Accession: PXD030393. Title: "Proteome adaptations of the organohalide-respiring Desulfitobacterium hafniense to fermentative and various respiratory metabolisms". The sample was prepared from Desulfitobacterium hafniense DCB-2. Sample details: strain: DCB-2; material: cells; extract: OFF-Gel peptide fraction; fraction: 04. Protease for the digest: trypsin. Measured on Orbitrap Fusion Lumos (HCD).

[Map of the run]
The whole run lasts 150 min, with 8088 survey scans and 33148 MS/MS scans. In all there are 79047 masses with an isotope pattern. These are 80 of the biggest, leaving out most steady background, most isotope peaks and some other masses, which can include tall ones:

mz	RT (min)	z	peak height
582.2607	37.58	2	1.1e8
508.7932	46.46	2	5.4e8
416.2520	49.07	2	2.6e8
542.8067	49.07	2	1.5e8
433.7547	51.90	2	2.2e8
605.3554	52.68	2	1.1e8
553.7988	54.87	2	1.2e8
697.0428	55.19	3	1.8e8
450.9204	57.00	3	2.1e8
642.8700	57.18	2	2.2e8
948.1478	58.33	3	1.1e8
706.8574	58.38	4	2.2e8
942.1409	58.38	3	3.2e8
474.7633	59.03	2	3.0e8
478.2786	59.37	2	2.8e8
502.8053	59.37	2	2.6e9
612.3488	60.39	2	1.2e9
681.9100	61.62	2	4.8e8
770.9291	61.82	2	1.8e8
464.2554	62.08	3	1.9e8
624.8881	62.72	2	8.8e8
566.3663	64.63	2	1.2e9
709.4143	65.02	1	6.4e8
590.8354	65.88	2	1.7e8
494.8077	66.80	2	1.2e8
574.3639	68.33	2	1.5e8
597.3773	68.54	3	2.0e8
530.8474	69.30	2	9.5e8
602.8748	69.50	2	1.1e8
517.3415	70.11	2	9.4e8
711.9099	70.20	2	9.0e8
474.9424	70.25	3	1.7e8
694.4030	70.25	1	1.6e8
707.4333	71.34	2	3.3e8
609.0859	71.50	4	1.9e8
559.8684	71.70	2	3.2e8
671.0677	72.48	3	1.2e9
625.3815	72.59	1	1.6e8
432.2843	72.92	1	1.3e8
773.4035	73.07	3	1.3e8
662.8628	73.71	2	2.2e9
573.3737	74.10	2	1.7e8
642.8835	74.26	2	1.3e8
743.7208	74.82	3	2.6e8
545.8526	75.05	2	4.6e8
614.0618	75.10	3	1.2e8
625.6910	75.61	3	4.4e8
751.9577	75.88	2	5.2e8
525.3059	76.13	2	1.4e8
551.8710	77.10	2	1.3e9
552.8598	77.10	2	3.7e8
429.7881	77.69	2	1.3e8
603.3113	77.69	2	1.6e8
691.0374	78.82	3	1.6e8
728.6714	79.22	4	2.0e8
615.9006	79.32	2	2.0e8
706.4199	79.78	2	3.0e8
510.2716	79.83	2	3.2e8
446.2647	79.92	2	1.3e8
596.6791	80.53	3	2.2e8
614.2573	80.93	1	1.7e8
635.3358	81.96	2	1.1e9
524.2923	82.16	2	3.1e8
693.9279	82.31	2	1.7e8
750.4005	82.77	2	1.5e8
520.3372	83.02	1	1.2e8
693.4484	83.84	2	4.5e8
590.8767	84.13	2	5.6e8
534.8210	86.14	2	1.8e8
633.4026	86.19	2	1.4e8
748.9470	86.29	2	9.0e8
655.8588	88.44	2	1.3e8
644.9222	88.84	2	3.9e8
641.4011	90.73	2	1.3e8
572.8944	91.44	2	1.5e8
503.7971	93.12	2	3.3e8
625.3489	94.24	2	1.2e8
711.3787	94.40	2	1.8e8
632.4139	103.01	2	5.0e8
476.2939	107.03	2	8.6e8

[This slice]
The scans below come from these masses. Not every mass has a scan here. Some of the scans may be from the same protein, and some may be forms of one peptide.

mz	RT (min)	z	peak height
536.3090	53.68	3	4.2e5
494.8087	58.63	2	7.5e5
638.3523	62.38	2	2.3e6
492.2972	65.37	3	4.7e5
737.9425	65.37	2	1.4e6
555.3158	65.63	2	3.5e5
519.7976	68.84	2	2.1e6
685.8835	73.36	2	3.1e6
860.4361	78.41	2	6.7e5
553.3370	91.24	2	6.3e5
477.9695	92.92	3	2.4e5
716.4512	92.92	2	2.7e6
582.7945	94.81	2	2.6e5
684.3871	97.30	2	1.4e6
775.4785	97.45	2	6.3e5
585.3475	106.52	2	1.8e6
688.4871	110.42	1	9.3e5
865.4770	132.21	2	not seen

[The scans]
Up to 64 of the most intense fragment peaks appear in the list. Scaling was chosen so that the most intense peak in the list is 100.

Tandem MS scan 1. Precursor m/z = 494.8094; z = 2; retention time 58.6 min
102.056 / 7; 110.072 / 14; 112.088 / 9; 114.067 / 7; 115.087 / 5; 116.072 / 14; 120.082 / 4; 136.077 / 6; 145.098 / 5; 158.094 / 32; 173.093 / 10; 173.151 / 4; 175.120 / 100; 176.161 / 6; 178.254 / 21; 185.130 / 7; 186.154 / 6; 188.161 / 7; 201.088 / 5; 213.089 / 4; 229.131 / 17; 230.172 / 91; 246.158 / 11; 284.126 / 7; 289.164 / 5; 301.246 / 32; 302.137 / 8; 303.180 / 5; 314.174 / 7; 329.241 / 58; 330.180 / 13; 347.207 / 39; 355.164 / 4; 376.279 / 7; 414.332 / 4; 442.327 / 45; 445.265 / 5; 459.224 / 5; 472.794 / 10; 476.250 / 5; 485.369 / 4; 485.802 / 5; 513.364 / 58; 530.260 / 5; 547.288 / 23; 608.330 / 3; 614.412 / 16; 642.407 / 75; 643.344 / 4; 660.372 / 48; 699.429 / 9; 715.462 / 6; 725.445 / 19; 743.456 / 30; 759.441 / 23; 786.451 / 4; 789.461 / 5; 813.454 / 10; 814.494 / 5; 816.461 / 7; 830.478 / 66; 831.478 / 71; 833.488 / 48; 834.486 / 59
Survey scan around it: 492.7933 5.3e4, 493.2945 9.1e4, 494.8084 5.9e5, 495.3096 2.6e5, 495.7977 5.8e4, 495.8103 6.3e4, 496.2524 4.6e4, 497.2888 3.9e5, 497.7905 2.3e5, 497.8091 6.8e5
ID: [TMT6plex]-VIAETAR - near certain
Source protein: UspA domain protein (Dhaf_1164, B8G108)
Peaks accounted for: {"175.120": "y1", "246.158": "y2", "347.207": "y3", "476.250": "y4", "547.288": "y5", "660.372": "y6", "329.241": "b1", "442.327": "b2", "513.364": "b3", "642.407": "b4", "743.456": "b5", "814.494": "b6", "158.094": "y1-NH3", "229.131": "y2-NH3", "330.180": "y3-NH3", "459.224": "y4-NH3", "530.260": "y5-NH3", "643.344": "y6-NH3", "725.445": "b5-H2O", "301.246": "a1", "414.332": "a2", "485.369": "a3", "614.412": "a4", "715.462": "a5", "485.802": "precursor-H2O++", "145.098": "int(TA-CO)", "173.093": "int(TA)", "185.130": "int(IA)", "201.088": "int(AE)", "284.126": "int(AET-H2O)", "302.137": "int(AET)", "314.174": "int(IAE)", "102.056": "immonium E", "112.088": "immonium R-NH3", "230.172": "tag ion"}

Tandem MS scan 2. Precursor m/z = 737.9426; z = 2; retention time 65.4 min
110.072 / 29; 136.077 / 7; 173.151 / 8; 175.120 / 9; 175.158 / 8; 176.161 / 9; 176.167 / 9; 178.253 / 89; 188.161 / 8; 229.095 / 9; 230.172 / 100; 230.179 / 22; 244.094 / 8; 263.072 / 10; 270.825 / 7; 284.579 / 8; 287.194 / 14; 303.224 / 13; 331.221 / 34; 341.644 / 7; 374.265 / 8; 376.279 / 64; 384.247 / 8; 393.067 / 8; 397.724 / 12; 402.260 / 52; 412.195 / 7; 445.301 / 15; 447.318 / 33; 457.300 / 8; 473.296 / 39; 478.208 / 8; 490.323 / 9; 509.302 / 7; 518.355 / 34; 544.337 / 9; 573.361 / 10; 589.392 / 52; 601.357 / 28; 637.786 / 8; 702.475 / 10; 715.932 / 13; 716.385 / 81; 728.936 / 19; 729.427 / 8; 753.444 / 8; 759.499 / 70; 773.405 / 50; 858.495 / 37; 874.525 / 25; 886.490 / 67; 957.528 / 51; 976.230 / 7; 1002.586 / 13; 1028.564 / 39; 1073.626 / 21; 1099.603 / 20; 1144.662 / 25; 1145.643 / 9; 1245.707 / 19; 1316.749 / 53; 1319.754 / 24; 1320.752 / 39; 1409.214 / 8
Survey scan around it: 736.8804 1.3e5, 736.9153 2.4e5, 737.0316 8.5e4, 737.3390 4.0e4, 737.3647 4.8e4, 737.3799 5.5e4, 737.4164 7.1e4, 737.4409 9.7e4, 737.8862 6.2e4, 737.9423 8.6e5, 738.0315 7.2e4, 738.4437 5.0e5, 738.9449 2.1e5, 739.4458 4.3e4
ID: [TMT6plex]-TAAQDGIAAAK[TMT6plex] - near certain
Source protein: UPF0210 protein Dhaf_1127 (Dhaf_1127, B8FZW3)
Peaks accounted for: {"376.279": "y1", "447.318": "y2", "518.355": "y3", "589.392": "y4", "702.475": "y5", "759.499": "y6", "874.525": "y7", "1002.586": "y8", "1073.626": "y9", "1144.662": "y10", "331.221": "b1", "402.260": "b2", "473.296": "b3", "601.357": "b4", "716.385": "b5", "773.405": "b6", "886.490": "b7", "957.528": "b8", "1028.564": "b9", "1099.603": "b10", "384.247": "b2-H2O", "303.224": "a1", "374.265": "a2", "445.301": "a3", "573.361": "a4", "858.495": "a7", "728.936": "precursor-H2O++", "729.427": "precursor-NH3++", "244.094": "int(QD)", "230.172": "tag ion"}

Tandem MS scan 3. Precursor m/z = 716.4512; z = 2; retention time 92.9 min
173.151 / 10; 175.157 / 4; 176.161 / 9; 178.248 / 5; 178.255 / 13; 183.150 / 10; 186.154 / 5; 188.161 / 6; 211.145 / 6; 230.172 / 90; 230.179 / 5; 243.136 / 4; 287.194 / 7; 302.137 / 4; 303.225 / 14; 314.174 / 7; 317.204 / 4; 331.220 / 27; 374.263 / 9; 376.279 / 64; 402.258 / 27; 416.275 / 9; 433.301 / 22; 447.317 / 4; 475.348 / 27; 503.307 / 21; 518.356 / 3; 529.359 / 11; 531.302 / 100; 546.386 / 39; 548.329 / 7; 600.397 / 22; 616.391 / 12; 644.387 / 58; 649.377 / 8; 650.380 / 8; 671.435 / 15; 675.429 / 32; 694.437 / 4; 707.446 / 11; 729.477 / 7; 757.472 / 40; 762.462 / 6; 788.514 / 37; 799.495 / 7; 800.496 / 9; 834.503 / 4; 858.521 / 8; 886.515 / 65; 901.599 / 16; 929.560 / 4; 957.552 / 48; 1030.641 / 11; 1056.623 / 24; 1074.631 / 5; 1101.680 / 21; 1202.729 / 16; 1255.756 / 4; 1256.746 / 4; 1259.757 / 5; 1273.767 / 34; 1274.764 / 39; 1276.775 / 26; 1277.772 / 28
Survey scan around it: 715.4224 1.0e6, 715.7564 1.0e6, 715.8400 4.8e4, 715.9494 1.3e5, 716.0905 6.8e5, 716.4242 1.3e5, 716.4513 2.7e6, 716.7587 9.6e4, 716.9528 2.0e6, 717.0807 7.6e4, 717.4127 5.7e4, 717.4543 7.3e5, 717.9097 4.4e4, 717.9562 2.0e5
ID: [TMT6plex]-TAEILEAVK[TMT6plex] - near certain
Source protein: Large ribosomal subunit protein bL12 (rplL, B8G1V3)
Peaks accounted for: {"376.279": "y1", "475.348": "y2", "546.386": "y3", "675.429": "y4", "788.514": "y5", "901.599": "y6", "1030.641": "y7", "1101.680": "y8", "331.220": "b1", "402.258": "b2", "531.302": "b3", "644.387": "b4", "757.472": "b5", "886.515": "b6", "957.552": "b7", "1056.623": "b8", "529.359": "y3-NH3", "303.225": "a1", "374.263": "a2", "503.307": "a3", "616.391": "a4", "729.477": "a5", "858.521": "a6", "929.560": "a7", "707.446": "precursor-H2O++", "243.136": "int(EI)", "314.174": "int(AEI)", "230.172": "tag ion"}

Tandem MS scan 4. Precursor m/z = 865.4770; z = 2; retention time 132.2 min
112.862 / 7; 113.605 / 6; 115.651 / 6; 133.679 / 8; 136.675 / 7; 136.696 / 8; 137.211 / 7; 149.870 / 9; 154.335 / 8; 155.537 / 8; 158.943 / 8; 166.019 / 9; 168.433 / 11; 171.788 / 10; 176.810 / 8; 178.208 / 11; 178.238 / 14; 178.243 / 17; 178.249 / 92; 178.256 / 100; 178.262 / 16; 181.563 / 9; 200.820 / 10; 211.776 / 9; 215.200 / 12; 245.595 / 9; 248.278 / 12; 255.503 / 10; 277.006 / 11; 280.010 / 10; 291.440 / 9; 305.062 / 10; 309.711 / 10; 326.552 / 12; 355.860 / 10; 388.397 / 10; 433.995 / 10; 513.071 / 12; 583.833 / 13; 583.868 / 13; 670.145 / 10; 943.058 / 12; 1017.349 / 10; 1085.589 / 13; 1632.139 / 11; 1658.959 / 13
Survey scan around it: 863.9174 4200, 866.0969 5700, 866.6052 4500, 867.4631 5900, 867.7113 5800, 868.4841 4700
ID: no confident match

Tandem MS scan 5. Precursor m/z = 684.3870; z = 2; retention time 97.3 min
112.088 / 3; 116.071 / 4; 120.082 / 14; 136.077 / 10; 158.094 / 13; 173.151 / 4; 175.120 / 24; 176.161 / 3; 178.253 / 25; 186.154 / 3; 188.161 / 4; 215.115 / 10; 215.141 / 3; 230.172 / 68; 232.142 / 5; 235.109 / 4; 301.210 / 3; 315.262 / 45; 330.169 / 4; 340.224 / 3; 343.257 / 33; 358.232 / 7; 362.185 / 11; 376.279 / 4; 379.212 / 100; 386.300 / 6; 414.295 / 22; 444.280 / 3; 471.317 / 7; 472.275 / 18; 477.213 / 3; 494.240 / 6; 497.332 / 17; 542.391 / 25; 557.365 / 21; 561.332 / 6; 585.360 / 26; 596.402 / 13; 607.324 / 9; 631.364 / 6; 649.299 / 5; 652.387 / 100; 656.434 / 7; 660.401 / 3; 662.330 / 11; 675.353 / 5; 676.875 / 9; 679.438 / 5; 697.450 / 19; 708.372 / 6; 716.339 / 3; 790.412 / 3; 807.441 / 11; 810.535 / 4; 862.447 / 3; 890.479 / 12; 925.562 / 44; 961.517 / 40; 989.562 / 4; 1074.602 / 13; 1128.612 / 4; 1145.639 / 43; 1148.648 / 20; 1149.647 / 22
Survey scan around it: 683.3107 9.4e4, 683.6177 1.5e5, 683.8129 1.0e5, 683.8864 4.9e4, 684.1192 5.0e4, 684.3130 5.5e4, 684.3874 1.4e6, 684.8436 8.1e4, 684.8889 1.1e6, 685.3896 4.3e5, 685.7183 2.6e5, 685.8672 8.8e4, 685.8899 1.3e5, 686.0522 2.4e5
ID: [TMT6plex]-IAM[Oxidation]VTLDFGR - near certain
Source protein: Acyl-CoA dehydrogenase domain protein (Dhaf_2863, B8FXG7)
Peaks accounted for: {"175.120": "y1", "232.142": "y2", "379.212": "y3", "494.240": "y4", "607.324": "y5", "708.372": "y6", "807.441": "y7", "343.257": "b1", "414.295": "b2", "561.332": "b3", "660.401": "b4", "989.562": "b7", "158.094": "y1-NH3", "215.115": "y2-NH3", "362.185": "y3-NH3", "477.213": "y4-NH3", "790.412": "y7-NH3", "890.479": "y8-CH4SO", "961.517": "y9-CH4SO", "497.332": "b3-CH4SO", "596.402": "b4-CH4SO", "697.450": "b5-CH4SO", "810.535": "b6-CH4SO", "925.562": "b7-CH4SO", "315.262": "a1", "386.300": "a2", "652.387": "precursor-CH4SO++", "330.169": "int(TLD)", "112.088": "immonium R-NH3", "120.082": "immonium F", "230.172": "tag ion"}

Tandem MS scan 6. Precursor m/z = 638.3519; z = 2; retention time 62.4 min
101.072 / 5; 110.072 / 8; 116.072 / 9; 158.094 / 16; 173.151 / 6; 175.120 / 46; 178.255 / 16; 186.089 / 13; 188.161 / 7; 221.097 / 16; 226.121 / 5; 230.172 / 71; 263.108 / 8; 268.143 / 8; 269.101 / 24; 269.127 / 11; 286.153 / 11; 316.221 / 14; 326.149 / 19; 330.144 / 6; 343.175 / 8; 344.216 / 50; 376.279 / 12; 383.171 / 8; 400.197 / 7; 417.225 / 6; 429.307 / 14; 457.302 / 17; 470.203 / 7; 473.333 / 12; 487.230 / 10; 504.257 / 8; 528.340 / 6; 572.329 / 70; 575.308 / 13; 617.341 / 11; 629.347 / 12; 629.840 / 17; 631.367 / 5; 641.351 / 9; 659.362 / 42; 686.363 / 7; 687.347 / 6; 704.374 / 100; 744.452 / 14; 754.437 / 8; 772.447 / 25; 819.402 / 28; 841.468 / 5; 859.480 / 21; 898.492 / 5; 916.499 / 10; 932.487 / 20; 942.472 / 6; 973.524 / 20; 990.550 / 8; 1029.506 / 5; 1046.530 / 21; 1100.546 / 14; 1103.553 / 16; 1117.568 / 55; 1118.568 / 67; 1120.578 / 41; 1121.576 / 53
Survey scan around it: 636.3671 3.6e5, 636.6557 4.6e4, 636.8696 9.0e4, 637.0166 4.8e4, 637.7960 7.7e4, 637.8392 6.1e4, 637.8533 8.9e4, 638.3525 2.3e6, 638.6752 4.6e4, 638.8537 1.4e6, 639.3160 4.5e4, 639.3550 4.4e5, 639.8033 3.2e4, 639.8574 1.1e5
ID: [TMT6plex]-NIDSLSGGQR - near certain
Source protein: Spermidine/putrescine import ATP-binding protein PotA (potA, Q24XJ2)
Peaks accounted for: {"175.120": "y1", "417.225": "y4", "504.257": "y5", "617.341": "y6", "704.374": "y7", "819.402": "y8", "932.487": "y9", "344.216": "b1", "457.302": "b2", "572.329": "b3", "659.362": "b4", "772.447": "b5", "859.480": "b6", "916.499": "b7", "973.524": "b8", "158.094": "y1-NH3", "286.153": "y2-NH3", "343.175": "y3-NH3", "400.197": "y4-NH3", "487.230": "y5-NH3", "686.363": "y7-H2O", "687.347": "y7-NH3", "641.351": "b4-H2O", "754.437": "b5-H2O", "841.468": "b6-H2O", "898.492": "b7-H2O", "316.221": "a1", "429.307": "a2", "631.367": "a4", "744.452": "a5", "629.347": "precursor-H2O++", "629.840": "precursor-NH3++", "186.089": "int(GQ)", "330.144": "int(SGGQ)", "101.072": "immonium Q", "230.172": "tag ion"}

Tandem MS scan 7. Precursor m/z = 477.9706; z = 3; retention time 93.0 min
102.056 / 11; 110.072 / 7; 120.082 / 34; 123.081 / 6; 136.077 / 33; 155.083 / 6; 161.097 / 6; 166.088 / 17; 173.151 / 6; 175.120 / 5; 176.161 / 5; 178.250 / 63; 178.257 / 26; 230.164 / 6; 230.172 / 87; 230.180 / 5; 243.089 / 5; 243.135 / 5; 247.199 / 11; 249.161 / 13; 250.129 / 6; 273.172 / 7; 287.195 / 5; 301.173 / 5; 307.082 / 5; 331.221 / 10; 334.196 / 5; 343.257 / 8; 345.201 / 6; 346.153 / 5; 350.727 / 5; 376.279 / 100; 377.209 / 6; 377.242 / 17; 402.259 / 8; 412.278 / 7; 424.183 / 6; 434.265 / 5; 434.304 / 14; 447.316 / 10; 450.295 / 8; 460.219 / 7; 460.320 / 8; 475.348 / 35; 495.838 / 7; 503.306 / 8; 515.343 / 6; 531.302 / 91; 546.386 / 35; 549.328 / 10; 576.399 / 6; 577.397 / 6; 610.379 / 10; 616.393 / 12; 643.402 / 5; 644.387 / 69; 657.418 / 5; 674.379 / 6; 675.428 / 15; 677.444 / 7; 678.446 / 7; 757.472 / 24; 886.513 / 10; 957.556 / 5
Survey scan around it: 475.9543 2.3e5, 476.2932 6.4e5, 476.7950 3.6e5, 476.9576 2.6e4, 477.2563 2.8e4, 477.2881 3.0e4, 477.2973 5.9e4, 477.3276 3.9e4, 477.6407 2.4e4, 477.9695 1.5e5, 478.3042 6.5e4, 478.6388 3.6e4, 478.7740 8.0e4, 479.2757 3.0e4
Same neutral mass as scan 3, in a different charge state and at about the same time. The peaks in common include that scan's b4, b5, b6, b7, y1, y2, y3 and y4.
ID: [TMT6plex]-TAEILEAVK[TMT6plex] - near certain
Source protein: Large ribosomal subunit protein bL12 (rplL, B8G1V3)
Peaks accounted for: {"376.279": "y1", "475.348": "y2", "546.386": "y3", "675.428": "y4", "331.221": "b1", "402.259": "b2", "531.302": "b3", "644.387": "b4", "757.472": "b5", "886.513": "b6", "957.556": "b7", "657.418": "y4-H2O", "503.306": "a3", "616.393": "a4", "243.135": "int(EI)", "102.056": "immonium E", "230.172": "tag ion"}

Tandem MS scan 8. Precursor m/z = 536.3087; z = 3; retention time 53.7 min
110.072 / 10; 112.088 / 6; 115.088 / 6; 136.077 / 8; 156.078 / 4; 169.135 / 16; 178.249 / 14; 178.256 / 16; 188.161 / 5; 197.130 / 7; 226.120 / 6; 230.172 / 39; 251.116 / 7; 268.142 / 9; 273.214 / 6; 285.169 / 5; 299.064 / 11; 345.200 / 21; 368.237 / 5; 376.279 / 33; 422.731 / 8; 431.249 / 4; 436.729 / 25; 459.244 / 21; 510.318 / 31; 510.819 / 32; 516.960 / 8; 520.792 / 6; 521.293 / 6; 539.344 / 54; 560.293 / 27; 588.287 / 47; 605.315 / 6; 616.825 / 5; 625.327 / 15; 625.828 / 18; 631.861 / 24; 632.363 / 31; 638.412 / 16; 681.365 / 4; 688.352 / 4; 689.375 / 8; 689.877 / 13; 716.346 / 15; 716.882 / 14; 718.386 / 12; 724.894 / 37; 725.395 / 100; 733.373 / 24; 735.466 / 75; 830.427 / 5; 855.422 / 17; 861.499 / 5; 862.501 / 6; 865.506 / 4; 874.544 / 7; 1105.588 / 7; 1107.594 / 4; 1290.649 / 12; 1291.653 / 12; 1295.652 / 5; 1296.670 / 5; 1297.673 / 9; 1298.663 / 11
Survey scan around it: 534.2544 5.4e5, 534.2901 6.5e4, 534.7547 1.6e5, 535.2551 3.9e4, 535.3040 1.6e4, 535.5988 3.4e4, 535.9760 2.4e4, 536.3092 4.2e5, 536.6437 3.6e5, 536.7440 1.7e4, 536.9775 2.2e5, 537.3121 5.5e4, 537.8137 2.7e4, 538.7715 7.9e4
ID: [TMT6plex]-DNEQRPVYK[TMT6plex] - near certain
Source protein: UspA domain protein (Dhaf_1164, B8G108)
Peaks accounted for: {"376.279": "y1", "539.344": "y2", "638.412": "y3", "735.466": "y4", "368.237": "y4++", "510.318": "y6++", "631.861": "y8++", "345.200": "b1", "459.244": "b2", "588.287": "b3", "716.346": "b4", "436.729": "b5++", "874.544": "y5-NH3", "855.422": "b5-NH3", "431.249": "a2", "560.293": "a3", "688.352": "a4", "169.135": "int(PV-CO)", "197.130": "int(PV)", "285.169": "int(QR)", "112.088": "immonium R-NH3", "136.077": "immonium Y", "230.172": "tag ion", "510.819": "y6++ M+1", "632.363": "y8++ M+1"}

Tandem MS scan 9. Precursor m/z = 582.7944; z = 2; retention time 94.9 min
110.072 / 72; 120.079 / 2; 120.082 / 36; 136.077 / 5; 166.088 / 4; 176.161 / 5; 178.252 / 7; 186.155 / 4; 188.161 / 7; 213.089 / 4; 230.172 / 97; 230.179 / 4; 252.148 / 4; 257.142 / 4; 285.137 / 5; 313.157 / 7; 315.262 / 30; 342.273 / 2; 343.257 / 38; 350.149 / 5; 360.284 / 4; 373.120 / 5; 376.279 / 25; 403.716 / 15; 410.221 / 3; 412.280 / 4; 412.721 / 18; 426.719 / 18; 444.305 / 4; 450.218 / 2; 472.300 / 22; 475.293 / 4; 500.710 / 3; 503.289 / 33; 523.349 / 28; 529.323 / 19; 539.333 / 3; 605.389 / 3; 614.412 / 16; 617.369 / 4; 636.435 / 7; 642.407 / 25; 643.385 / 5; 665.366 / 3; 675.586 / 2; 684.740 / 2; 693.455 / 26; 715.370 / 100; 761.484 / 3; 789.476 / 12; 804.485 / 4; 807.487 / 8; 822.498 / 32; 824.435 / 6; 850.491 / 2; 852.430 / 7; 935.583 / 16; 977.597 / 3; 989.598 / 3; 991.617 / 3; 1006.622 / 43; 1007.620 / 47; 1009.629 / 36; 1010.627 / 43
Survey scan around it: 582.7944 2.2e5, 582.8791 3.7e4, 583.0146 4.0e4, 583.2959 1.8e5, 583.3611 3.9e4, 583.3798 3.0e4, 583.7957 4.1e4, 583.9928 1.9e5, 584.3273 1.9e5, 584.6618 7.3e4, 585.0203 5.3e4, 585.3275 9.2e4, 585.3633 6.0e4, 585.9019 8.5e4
ID: [TMT6plex]-IC[Carbamidomethyl]PDHFF - very likely
Source protein: Cobalamin synthesis protein P47K (Dhaf_4262, B8FUJ7)
Peaks accounted for: {"166.088": "y1", "313.157": "y2", "450.218": "y3", "343.257": "b1", "503.289": "b2", "715.370": "b4", "852.430": "b5", "426.719": "b5++", "315.262": "a1", "475.293": "a2", "824.435": "a5", "350.149": "int(PDH)", "373.120": "int(C[Carbamidomethyl]PD)", "110.072": "immonium H", "120.082": "immonium F", "230.172": "tag ion"}

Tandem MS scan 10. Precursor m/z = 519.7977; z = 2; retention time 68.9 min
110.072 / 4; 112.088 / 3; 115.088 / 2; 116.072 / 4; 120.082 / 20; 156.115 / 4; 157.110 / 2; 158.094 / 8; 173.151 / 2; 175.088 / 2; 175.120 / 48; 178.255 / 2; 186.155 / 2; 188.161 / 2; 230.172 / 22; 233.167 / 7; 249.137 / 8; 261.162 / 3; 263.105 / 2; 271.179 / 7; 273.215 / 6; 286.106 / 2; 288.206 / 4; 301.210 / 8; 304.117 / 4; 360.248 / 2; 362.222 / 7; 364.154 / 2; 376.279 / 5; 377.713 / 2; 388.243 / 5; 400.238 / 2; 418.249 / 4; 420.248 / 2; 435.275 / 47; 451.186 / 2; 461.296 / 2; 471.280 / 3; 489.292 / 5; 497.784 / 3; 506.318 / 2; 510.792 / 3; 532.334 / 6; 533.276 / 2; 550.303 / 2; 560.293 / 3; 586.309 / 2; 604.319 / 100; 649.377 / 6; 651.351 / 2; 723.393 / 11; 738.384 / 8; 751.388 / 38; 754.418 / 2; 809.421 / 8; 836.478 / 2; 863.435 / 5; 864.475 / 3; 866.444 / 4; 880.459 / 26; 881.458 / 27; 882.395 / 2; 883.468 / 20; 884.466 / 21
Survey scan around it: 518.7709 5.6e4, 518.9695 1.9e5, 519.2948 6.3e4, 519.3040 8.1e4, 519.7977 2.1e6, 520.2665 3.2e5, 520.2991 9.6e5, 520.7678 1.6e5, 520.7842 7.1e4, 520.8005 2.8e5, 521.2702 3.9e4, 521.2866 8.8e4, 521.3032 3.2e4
ID: [TMT6plex]-ASTDFIR - near certain
Source protein: DNA repair protein RecN (Dhaf_3483, B8FQ40)
Peaks accounted for: {"175.120": "y1", "288.206": "y2", "435.275": "y3", "550.303": "y4", "651.351": "y5", "738.384": "y6", "301.210": "b1", "388.243": "b2", "489.292": "b3", "604.319": "b4", "751.388": "b5", "864.475": "b6", "157.110": "y1-H2O", "158.094": "y1-NH3", "271.179": "y2-NH3", "418.249": "y3-NH3", "533.276": "y4-NH3", "471.280": "b3-H2O", "586.309": "b4-H2O", "273.215": "a1", "360.248": "a2", "461.296": "a3", "723.393": "a5", "836.478": "a6", "510.792": "precursor-H2O++", "233.167": "int(FI-CO)", "261.162": "int(FI)", "263.105": "int(DF)", "286.106": "int(STD-H2O)", "304.117": "int(STD)", "364.154": "int(TDF)", "451.186": "int(STDF)", "112.088": "immonium R-NH3", "120.082": "immonium F", "230.172": "tag ion"}

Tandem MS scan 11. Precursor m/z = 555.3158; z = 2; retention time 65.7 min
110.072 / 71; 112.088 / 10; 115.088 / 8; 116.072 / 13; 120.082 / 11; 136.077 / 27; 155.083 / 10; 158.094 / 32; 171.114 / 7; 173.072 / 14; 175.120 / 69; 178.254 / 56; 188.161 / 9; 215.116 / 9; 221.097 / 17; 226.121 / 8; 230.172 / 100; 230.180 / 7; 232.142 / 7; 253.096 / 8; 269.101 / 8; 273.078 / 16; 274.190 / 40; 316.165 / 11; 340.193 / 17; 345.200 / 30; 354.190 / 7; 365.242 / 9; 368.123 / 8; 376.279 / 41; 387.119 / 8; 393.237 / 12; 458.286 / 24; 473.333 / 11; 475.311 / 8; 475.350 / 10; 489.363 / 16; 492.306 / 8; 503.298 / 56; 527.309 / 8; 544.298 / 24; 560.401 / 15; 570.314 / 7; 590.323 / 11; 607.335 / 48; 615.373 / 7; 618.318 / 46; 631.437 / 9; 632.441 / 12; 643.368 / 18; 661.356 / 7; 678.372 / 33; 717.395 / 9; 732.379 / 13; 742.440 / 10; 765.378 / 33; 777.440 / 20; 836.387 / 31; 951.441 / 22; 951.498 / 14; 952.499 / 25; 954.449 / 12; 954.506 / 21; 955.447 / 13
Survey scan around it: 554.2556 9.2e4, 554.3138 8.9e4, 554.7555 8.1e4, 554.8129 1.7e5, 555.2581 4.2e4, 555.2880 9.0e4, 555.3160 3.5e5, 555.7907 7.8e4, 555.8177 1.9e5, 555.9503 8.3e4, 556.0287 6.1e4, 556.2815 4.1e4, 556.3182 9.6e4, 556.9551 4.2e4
ID: [TMT6plex]-YVDAVTGR - near certain
Source protein: Uroporphyrinogen decarboxylase (URO-D) domain-containing protein (Dhaf_1836, B8FQI8)
Peaks accounted for: {"175.120": "y1", "232.142": "y2", "503.298": "y5", "717.395": "y7", "393.237": "b1", "492.306": "b2", "607.335": "b3", "678.372": "b4", "777.440": "b5", "158.094": "y1-NH3", "215.116": "y2-NH3", "316.165": "y3-NH3", "365.242": "a1", "112.088": "immonium R-NH3", "136.077": "immonium Y", "230.172": "tag ion"}

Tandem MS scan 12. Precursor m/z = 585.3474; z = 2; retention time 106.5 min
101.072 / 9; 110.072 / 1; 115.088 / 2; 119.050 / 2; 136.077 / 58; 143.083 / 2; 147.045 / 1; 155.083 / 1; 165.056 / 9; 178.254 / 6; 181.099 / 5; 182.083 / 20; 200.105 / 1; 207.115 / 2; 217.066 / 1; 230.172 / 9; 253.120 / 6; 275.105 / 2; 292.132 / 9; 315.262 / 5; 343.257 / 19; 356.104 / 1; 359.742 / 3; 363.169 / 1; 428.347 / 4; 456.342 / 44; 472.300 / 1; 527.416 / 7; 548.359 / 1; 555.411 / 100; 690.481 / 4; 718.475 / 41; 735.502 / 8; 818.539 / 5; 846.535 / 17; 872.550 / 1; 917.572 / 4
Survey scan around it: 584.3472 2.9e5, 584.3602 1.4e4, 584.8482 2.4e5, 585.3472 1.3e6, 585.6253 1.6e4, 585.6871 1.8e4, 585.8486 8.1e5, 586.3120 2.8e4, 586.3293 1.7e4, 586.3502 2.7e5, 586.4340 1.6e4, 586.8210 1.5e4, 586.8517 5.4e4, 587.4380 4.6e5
ID: [TMT6plex]-LLVYQAAY - near certain
Source protein: Acyl-CoA dehydrogenase domain protein (Dhaf_2863, B8FXG7)
Peaks accounted for: {"182.083": "y1", "253.120": "y2", "343.257": "b1", "456.342": "b2", "555.411": "b3", "718.475": "b4", "846.535": "b5", "917.572": "b6", "315.262": "a1", "428.347": "a2", "527.416": "a3", "690.481": "a4", "818.539": "a5", "115.088": "int(AA-CO)", "143.083": "int(AA)", "200.105": "int(QA)", "292.132": "int(YQ)", "363.169": "int(YQA)", "101.072": "immonium Q", "136.077": "immonium Y", "230.172": "tag ion"}

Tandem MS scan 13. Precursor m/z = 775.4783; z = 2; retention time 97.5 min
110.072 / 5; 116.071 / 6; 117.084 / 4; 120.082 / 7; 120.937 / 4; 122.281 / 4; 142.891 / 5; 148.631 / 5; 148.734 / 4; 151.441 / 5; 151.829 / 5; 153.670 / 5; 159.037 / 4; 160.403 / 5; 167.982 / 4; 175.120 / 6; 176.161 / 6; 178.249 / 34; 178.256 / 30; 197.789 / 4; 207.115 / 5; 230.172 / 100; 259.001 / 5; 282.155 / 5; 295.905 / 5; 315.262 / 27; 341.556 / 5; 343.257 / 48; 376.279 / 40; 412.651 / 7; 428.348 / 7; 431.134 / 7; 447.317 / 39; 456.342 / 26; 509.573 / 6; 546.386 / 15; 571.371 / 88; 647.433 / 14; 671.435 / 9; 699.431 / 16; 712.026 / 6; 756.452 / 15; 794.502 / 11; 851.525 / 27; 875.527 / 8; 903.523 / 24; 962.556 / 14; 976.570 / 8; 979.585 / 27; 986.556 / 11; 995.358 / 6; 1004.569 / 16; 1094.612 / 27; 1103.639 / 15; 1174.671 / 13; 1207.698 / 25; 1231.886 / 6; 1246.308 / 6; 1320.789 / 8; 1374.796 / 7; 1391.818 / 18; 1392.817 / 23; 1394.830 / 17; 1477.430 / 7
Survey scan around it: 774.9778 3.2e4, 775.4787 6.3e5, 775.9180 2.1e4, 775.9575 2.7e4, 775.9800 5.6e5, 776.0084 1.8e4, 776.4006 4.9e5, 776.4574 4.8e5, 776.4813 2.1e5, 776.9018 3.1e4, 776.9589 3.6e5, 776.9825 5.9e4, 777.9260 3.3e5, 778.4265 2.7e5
ID: [TMT6plex]-LLDQGFTVAK[TMT6plex] - near certain
Source protein: GIY-YIG nuclease family protein (Dhaf_1088, B8FZS4)
Peaks accounted for: {"376.279": "y1", "447.317": "y2", "546.386": "y3", "647.433": "y4", "794.502": "y5", "851.525": "y6", "979.585": "y7", "1094.612": "y8", "1207.698": "y9", "343.257": "b1", "456.342": "b2", "571.371": "b3", "699.431": "b4", "756.452": "b5", "903.523": "b6", "1004.569": "b7", "1103.639": "b8", "1174.671": "b9", "962.556": "y7-NH3", "986.556": "b7-H2O", "315.262": "a1", "428.348": "a2", "671.435": "a4", "875.527": "a6", "976.570": "a7", "120.082": "immonium F", "230.172": "tag ion"}

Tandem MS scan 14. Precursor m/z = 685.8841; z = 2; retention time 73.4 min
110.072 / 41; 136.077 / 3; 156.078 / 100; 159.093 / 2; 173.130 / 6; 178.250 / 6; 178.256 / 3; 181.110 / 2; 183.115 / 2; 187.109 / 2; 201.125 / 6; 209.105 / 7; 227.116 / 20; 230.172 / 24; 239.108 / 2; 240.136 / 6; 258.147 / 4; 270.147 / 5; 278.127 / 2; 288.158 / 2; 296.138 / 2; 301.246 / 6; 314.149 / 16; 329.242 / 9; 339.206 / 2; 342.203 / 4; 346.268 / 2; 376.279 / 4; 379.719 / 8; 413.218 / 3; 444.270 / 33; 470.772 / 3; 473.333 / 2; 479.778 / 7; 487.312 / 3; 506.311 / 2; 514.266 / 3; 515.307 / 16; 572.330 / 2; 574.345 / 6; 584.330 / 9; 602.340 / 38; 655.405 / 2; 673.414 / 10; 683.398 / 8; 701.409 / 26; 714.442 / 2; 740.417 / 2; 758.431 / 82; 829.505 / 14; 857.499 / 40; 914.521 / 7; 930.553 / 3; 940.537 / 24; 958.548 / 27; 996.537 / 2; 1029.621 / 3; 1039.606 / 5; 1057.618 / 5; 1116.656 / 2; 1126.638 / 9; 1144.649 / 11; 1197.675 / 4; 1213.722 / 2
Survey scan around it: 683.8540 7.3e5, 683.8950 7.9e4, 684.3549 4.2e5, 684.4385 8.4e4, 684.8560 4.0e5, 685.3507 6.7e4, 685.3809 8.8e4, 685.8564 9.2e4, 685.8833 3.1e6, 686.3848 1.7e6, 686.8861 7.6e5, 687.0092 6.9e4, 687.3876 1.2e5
ID: [TMT6plex]-VDASVGVTVSAH - near certain
Source protein: Acyl-CoA dehydrogenase domain protein (Dhaf_2863, B8FXG7)
Peaks accounted for: {"156.078": "y1", "227.116": "y2", "314.149": "y3", "413.218": "y4", "514.266": "y5", "329.242": "b1", "444.270": "b2", "515.307": "b3", "602.340": "b4", "701.409": "b5", "758.431": "b6", "857.499": "b7", "958.548": "b8", "1057.618": "b9", "1144.649": "b10", "209.105": "y2-H2O", "296.138": "y3-H2O", "584.330": "b4-H2O", "683.398": "b5-H2O", "740.417": "b6-H2O", "940.537": "b8-H2O", "1039.606": "b9-H2O", "1126.638": "b10-H2O", "1197.675": "b11-H2O", "301.246": "a1", "487.312": "a3", "574.345": "a4", "673.414": "a5", "829.505": "a7", "930.553": "a8", "1029.621": "a9", "1116.656": "a10", "173.130": "int(VT-CO)", "183.115": "int(VT-H2O)", "187.109": "int(SV)", "201.125": "int(VT)", "240.136": "int(ASV-H2O)", "258.147": "int(ASV)", "270.147": "int(TVS-H2O)", "288.158": "int(TVS)", "110.072": "immonium H", "230.172": "tag ion"}

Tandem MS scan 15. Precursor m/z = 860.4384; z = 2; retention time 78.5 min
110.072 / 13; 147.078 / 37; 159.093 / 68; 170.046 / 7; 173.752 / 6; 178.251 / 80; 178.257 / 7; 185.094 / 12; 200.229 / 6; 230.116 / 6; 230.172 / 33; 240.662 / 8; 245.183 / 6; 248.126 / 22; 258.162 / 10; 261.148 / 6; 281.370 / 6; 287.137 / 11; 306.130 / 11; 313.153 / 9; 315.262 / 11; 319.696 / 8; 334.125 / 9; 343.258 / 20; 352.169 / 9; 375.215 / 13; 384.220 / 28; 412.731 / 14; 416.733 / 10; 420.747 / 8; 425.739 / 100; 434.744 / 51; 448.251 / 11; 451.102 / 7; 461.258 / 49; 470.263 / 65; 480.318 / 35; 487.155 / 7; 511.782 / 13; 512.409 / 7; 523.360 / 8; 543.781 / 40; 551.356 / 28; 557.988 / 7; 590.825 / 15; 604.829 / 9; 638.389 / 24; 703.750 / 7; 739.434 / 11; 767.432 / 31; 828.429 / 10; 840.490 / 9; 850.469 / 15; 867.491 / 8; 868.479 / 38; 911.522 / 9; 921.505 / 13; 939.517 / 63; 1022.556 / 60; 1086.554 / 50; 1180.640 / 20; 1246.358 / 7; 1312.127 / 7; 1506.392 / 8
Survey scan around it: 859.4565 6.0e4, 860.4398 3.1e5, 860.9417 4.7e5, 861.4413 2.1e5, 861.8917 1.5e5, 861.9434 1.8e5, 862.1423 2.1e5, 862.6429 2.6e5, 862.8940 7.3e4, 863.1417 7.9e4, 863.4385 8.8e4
ID: [TMT6plex]-LHASETAM[Oxidation]WVTTQ - near certain
Source protein: Acyl-CoA dehydrogenase domain protein (Dhaf_2863, B8FXG7)
Peaks accounted for: {"147.078": "y1", "248.126": "y2", "343.258": "b1", "480.318": "b2", "551.356": "b3", "638.389": "b4", "767.432": "b5", "868.479": "b6", "434.744": "b6++", "939.517": "b7", "470.263": "b7++", "1086.554": "b8", "543.781": "b8++", "230.116": "y2-H2O", "850.469": "b6-H2O", "425.739": "b6-H2O++", "921.505": "b7-H2O", "461.258": "b7-H2O++", "1022.556": "b8-CH4SO", "315.262": "a1", "523.360": "a3", "739.434": "a5", "840.490": "a6", "911.522": "a7", "306.130": "int(M[Oxidation]W-CO)", "334.125": "int(M[Oxidation]W)", "110.072": "immonium H", "159.093": "immonium W", "230.172": "tag ion"}

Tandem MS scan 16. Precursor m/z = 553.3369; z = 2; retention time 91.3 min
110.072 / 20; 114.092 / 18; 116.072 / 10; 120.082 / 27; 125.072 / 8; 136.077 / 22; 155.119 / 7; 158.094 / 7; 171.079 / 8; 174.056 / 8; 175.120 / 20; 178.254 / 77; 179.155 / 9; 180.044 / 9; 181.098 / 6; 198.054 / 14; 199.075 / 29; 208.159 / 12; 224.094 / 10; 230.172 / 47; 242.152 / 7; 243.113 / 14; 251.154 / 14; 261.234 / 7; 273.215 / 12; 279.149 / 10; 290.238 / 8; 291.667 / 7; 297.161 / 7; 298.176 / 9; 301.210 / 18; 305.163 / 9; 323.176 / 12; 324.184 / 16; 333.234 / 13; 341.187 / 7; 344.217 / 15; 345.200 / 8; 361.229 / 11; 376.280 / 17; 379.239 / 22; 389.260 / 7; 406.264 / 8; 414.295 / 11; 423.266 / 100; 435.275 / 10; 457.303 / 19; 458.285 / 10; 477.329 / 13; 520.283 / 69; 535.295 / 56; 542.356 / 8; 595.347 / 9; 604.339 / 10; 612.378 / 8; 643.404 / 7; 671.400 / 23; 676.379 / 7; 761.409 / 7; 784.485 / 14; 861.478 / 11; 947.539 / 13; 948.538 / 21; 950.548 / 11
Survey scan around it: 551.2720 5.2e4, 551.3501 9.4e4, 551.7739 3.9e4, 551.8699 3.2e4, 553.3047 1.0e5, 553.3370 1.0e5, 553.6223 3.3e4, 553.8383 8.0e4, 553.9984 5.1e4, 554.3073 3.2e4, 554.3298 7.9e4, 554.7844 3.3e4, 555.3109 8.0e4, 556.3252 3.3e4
ID: [TMT6plex]-ALQEIFR - very likely
Source protein: DNA repair protein RecN (Dhaf_3483, B8FQ40)
Peaks accounted for: {"175.120": "y1", "435.275": "y3", "301.210": "b1", "414.295": "b2", "542.356": "b3", "671.400": "b4", "784.485": "b5", "158.094": "y1-NH3", "305.163": "y2-NH3", "273.215": "a1", "643.404": "a4", "120.082": "immonium F", "230.172": "tag ion"}

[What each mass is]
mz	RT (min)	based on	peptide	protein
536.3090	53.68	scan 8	[TMT6plex]-DNEQRPVYK[TMT6plex]	UspA domain protein (B8G108)
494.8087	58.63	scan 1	[TMT6plex]-VIAETAR	UspA domain protein (B8G108)
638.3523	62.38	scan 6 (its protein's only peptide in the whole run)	[TMT6plex]-NIDSLSGGQR	potA (rests on one peptide)
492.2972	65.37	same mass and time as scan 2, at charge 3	[TMT6plex]-TAAQDGIAAAK[TMT6plex]	UPF0210 protein Dhaf_1127 (B8FZW3)
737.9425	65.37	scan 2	[TMT6plex]-TAAQDGIAAAK[TMT6plex]	UPF0210 protein Dhaf_1127 (B8FZW3)
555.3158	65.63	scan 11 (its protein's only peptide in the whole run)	[TMT6plex]-YVDAVTGR	Uroporphyrinogen decarboxylase (URO-D) domain-containing protein (B8FQI8) (rests on one peptide)
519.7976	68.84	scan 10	[TMT6plex]-ASTDFIR	DNA repair protein RecN (B8FQ40)
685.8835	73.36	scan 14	[TMT6plex]-VDASVGVTVSAH	Acyl-CoA dehydrogenase domain protein (B8FXG7)
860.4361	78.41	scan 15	[TMT6plex]-LHASETAM[Oxidation]WVTTQ	Acyl-CoA dehydrogenase domain protein (B8FXG7)
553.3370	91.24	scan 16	[TMT6plex]-ALQEIFR	DNA repair protein RecN (B8FQ40)
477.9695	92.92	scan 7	[TMT6plex]-TAEILEAVK[TMT6plex]	rplL
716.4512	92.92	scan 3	[TMT6plex]-TAEILEAVK[TMT6plex]	rplL
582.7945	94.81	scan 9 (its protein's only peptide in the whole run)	[TMT6plex]-IC[Carbamidomethyl]PDHFF	Cobalamin synthesis protein P47K (B8FUJ7) (rests on one peptide)
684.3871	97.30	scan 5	[TMT6plex]-IAM[Oxidation]VTLDFGR	Acyl-CoA dehydrogenase domain protein (B8FXG7)
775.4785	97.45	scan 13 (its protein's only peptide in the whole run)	[TMT6plex]-LLDQGFTVAK[TMT6plex]	GIY-YIG nuclease family protein (B8FZS4) (rests on one peptide)
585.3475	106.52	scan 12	[TMT6plex]-LLVYQAAY	Acyl-CoA dehydrogenase domain protein (B8FXG7)
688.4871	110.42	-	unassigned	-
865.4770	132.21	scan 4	unassigned	-

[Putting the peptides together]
- Scans 1 and 8: 2 peptides of UspA domain protein (Dhaf_1164, B8G108). These scans cover residues 80-95 of its 227 residues.
- Scans 5, 12, 14 and 15: 4 peptides of Acyl-CoA dehydrogenase domain protein (Dhaf_2863, B8FXG7). These scans cover residues 79-90, 234-243, 297-304 and 321-333 of its 380 residues.
- Scans 10 and 16: 2 peptides of DNA repair protein RecN (Dhaf_3483, B8FQ40). These scans cover residues 50-56 and 255-261 of its 555 residues.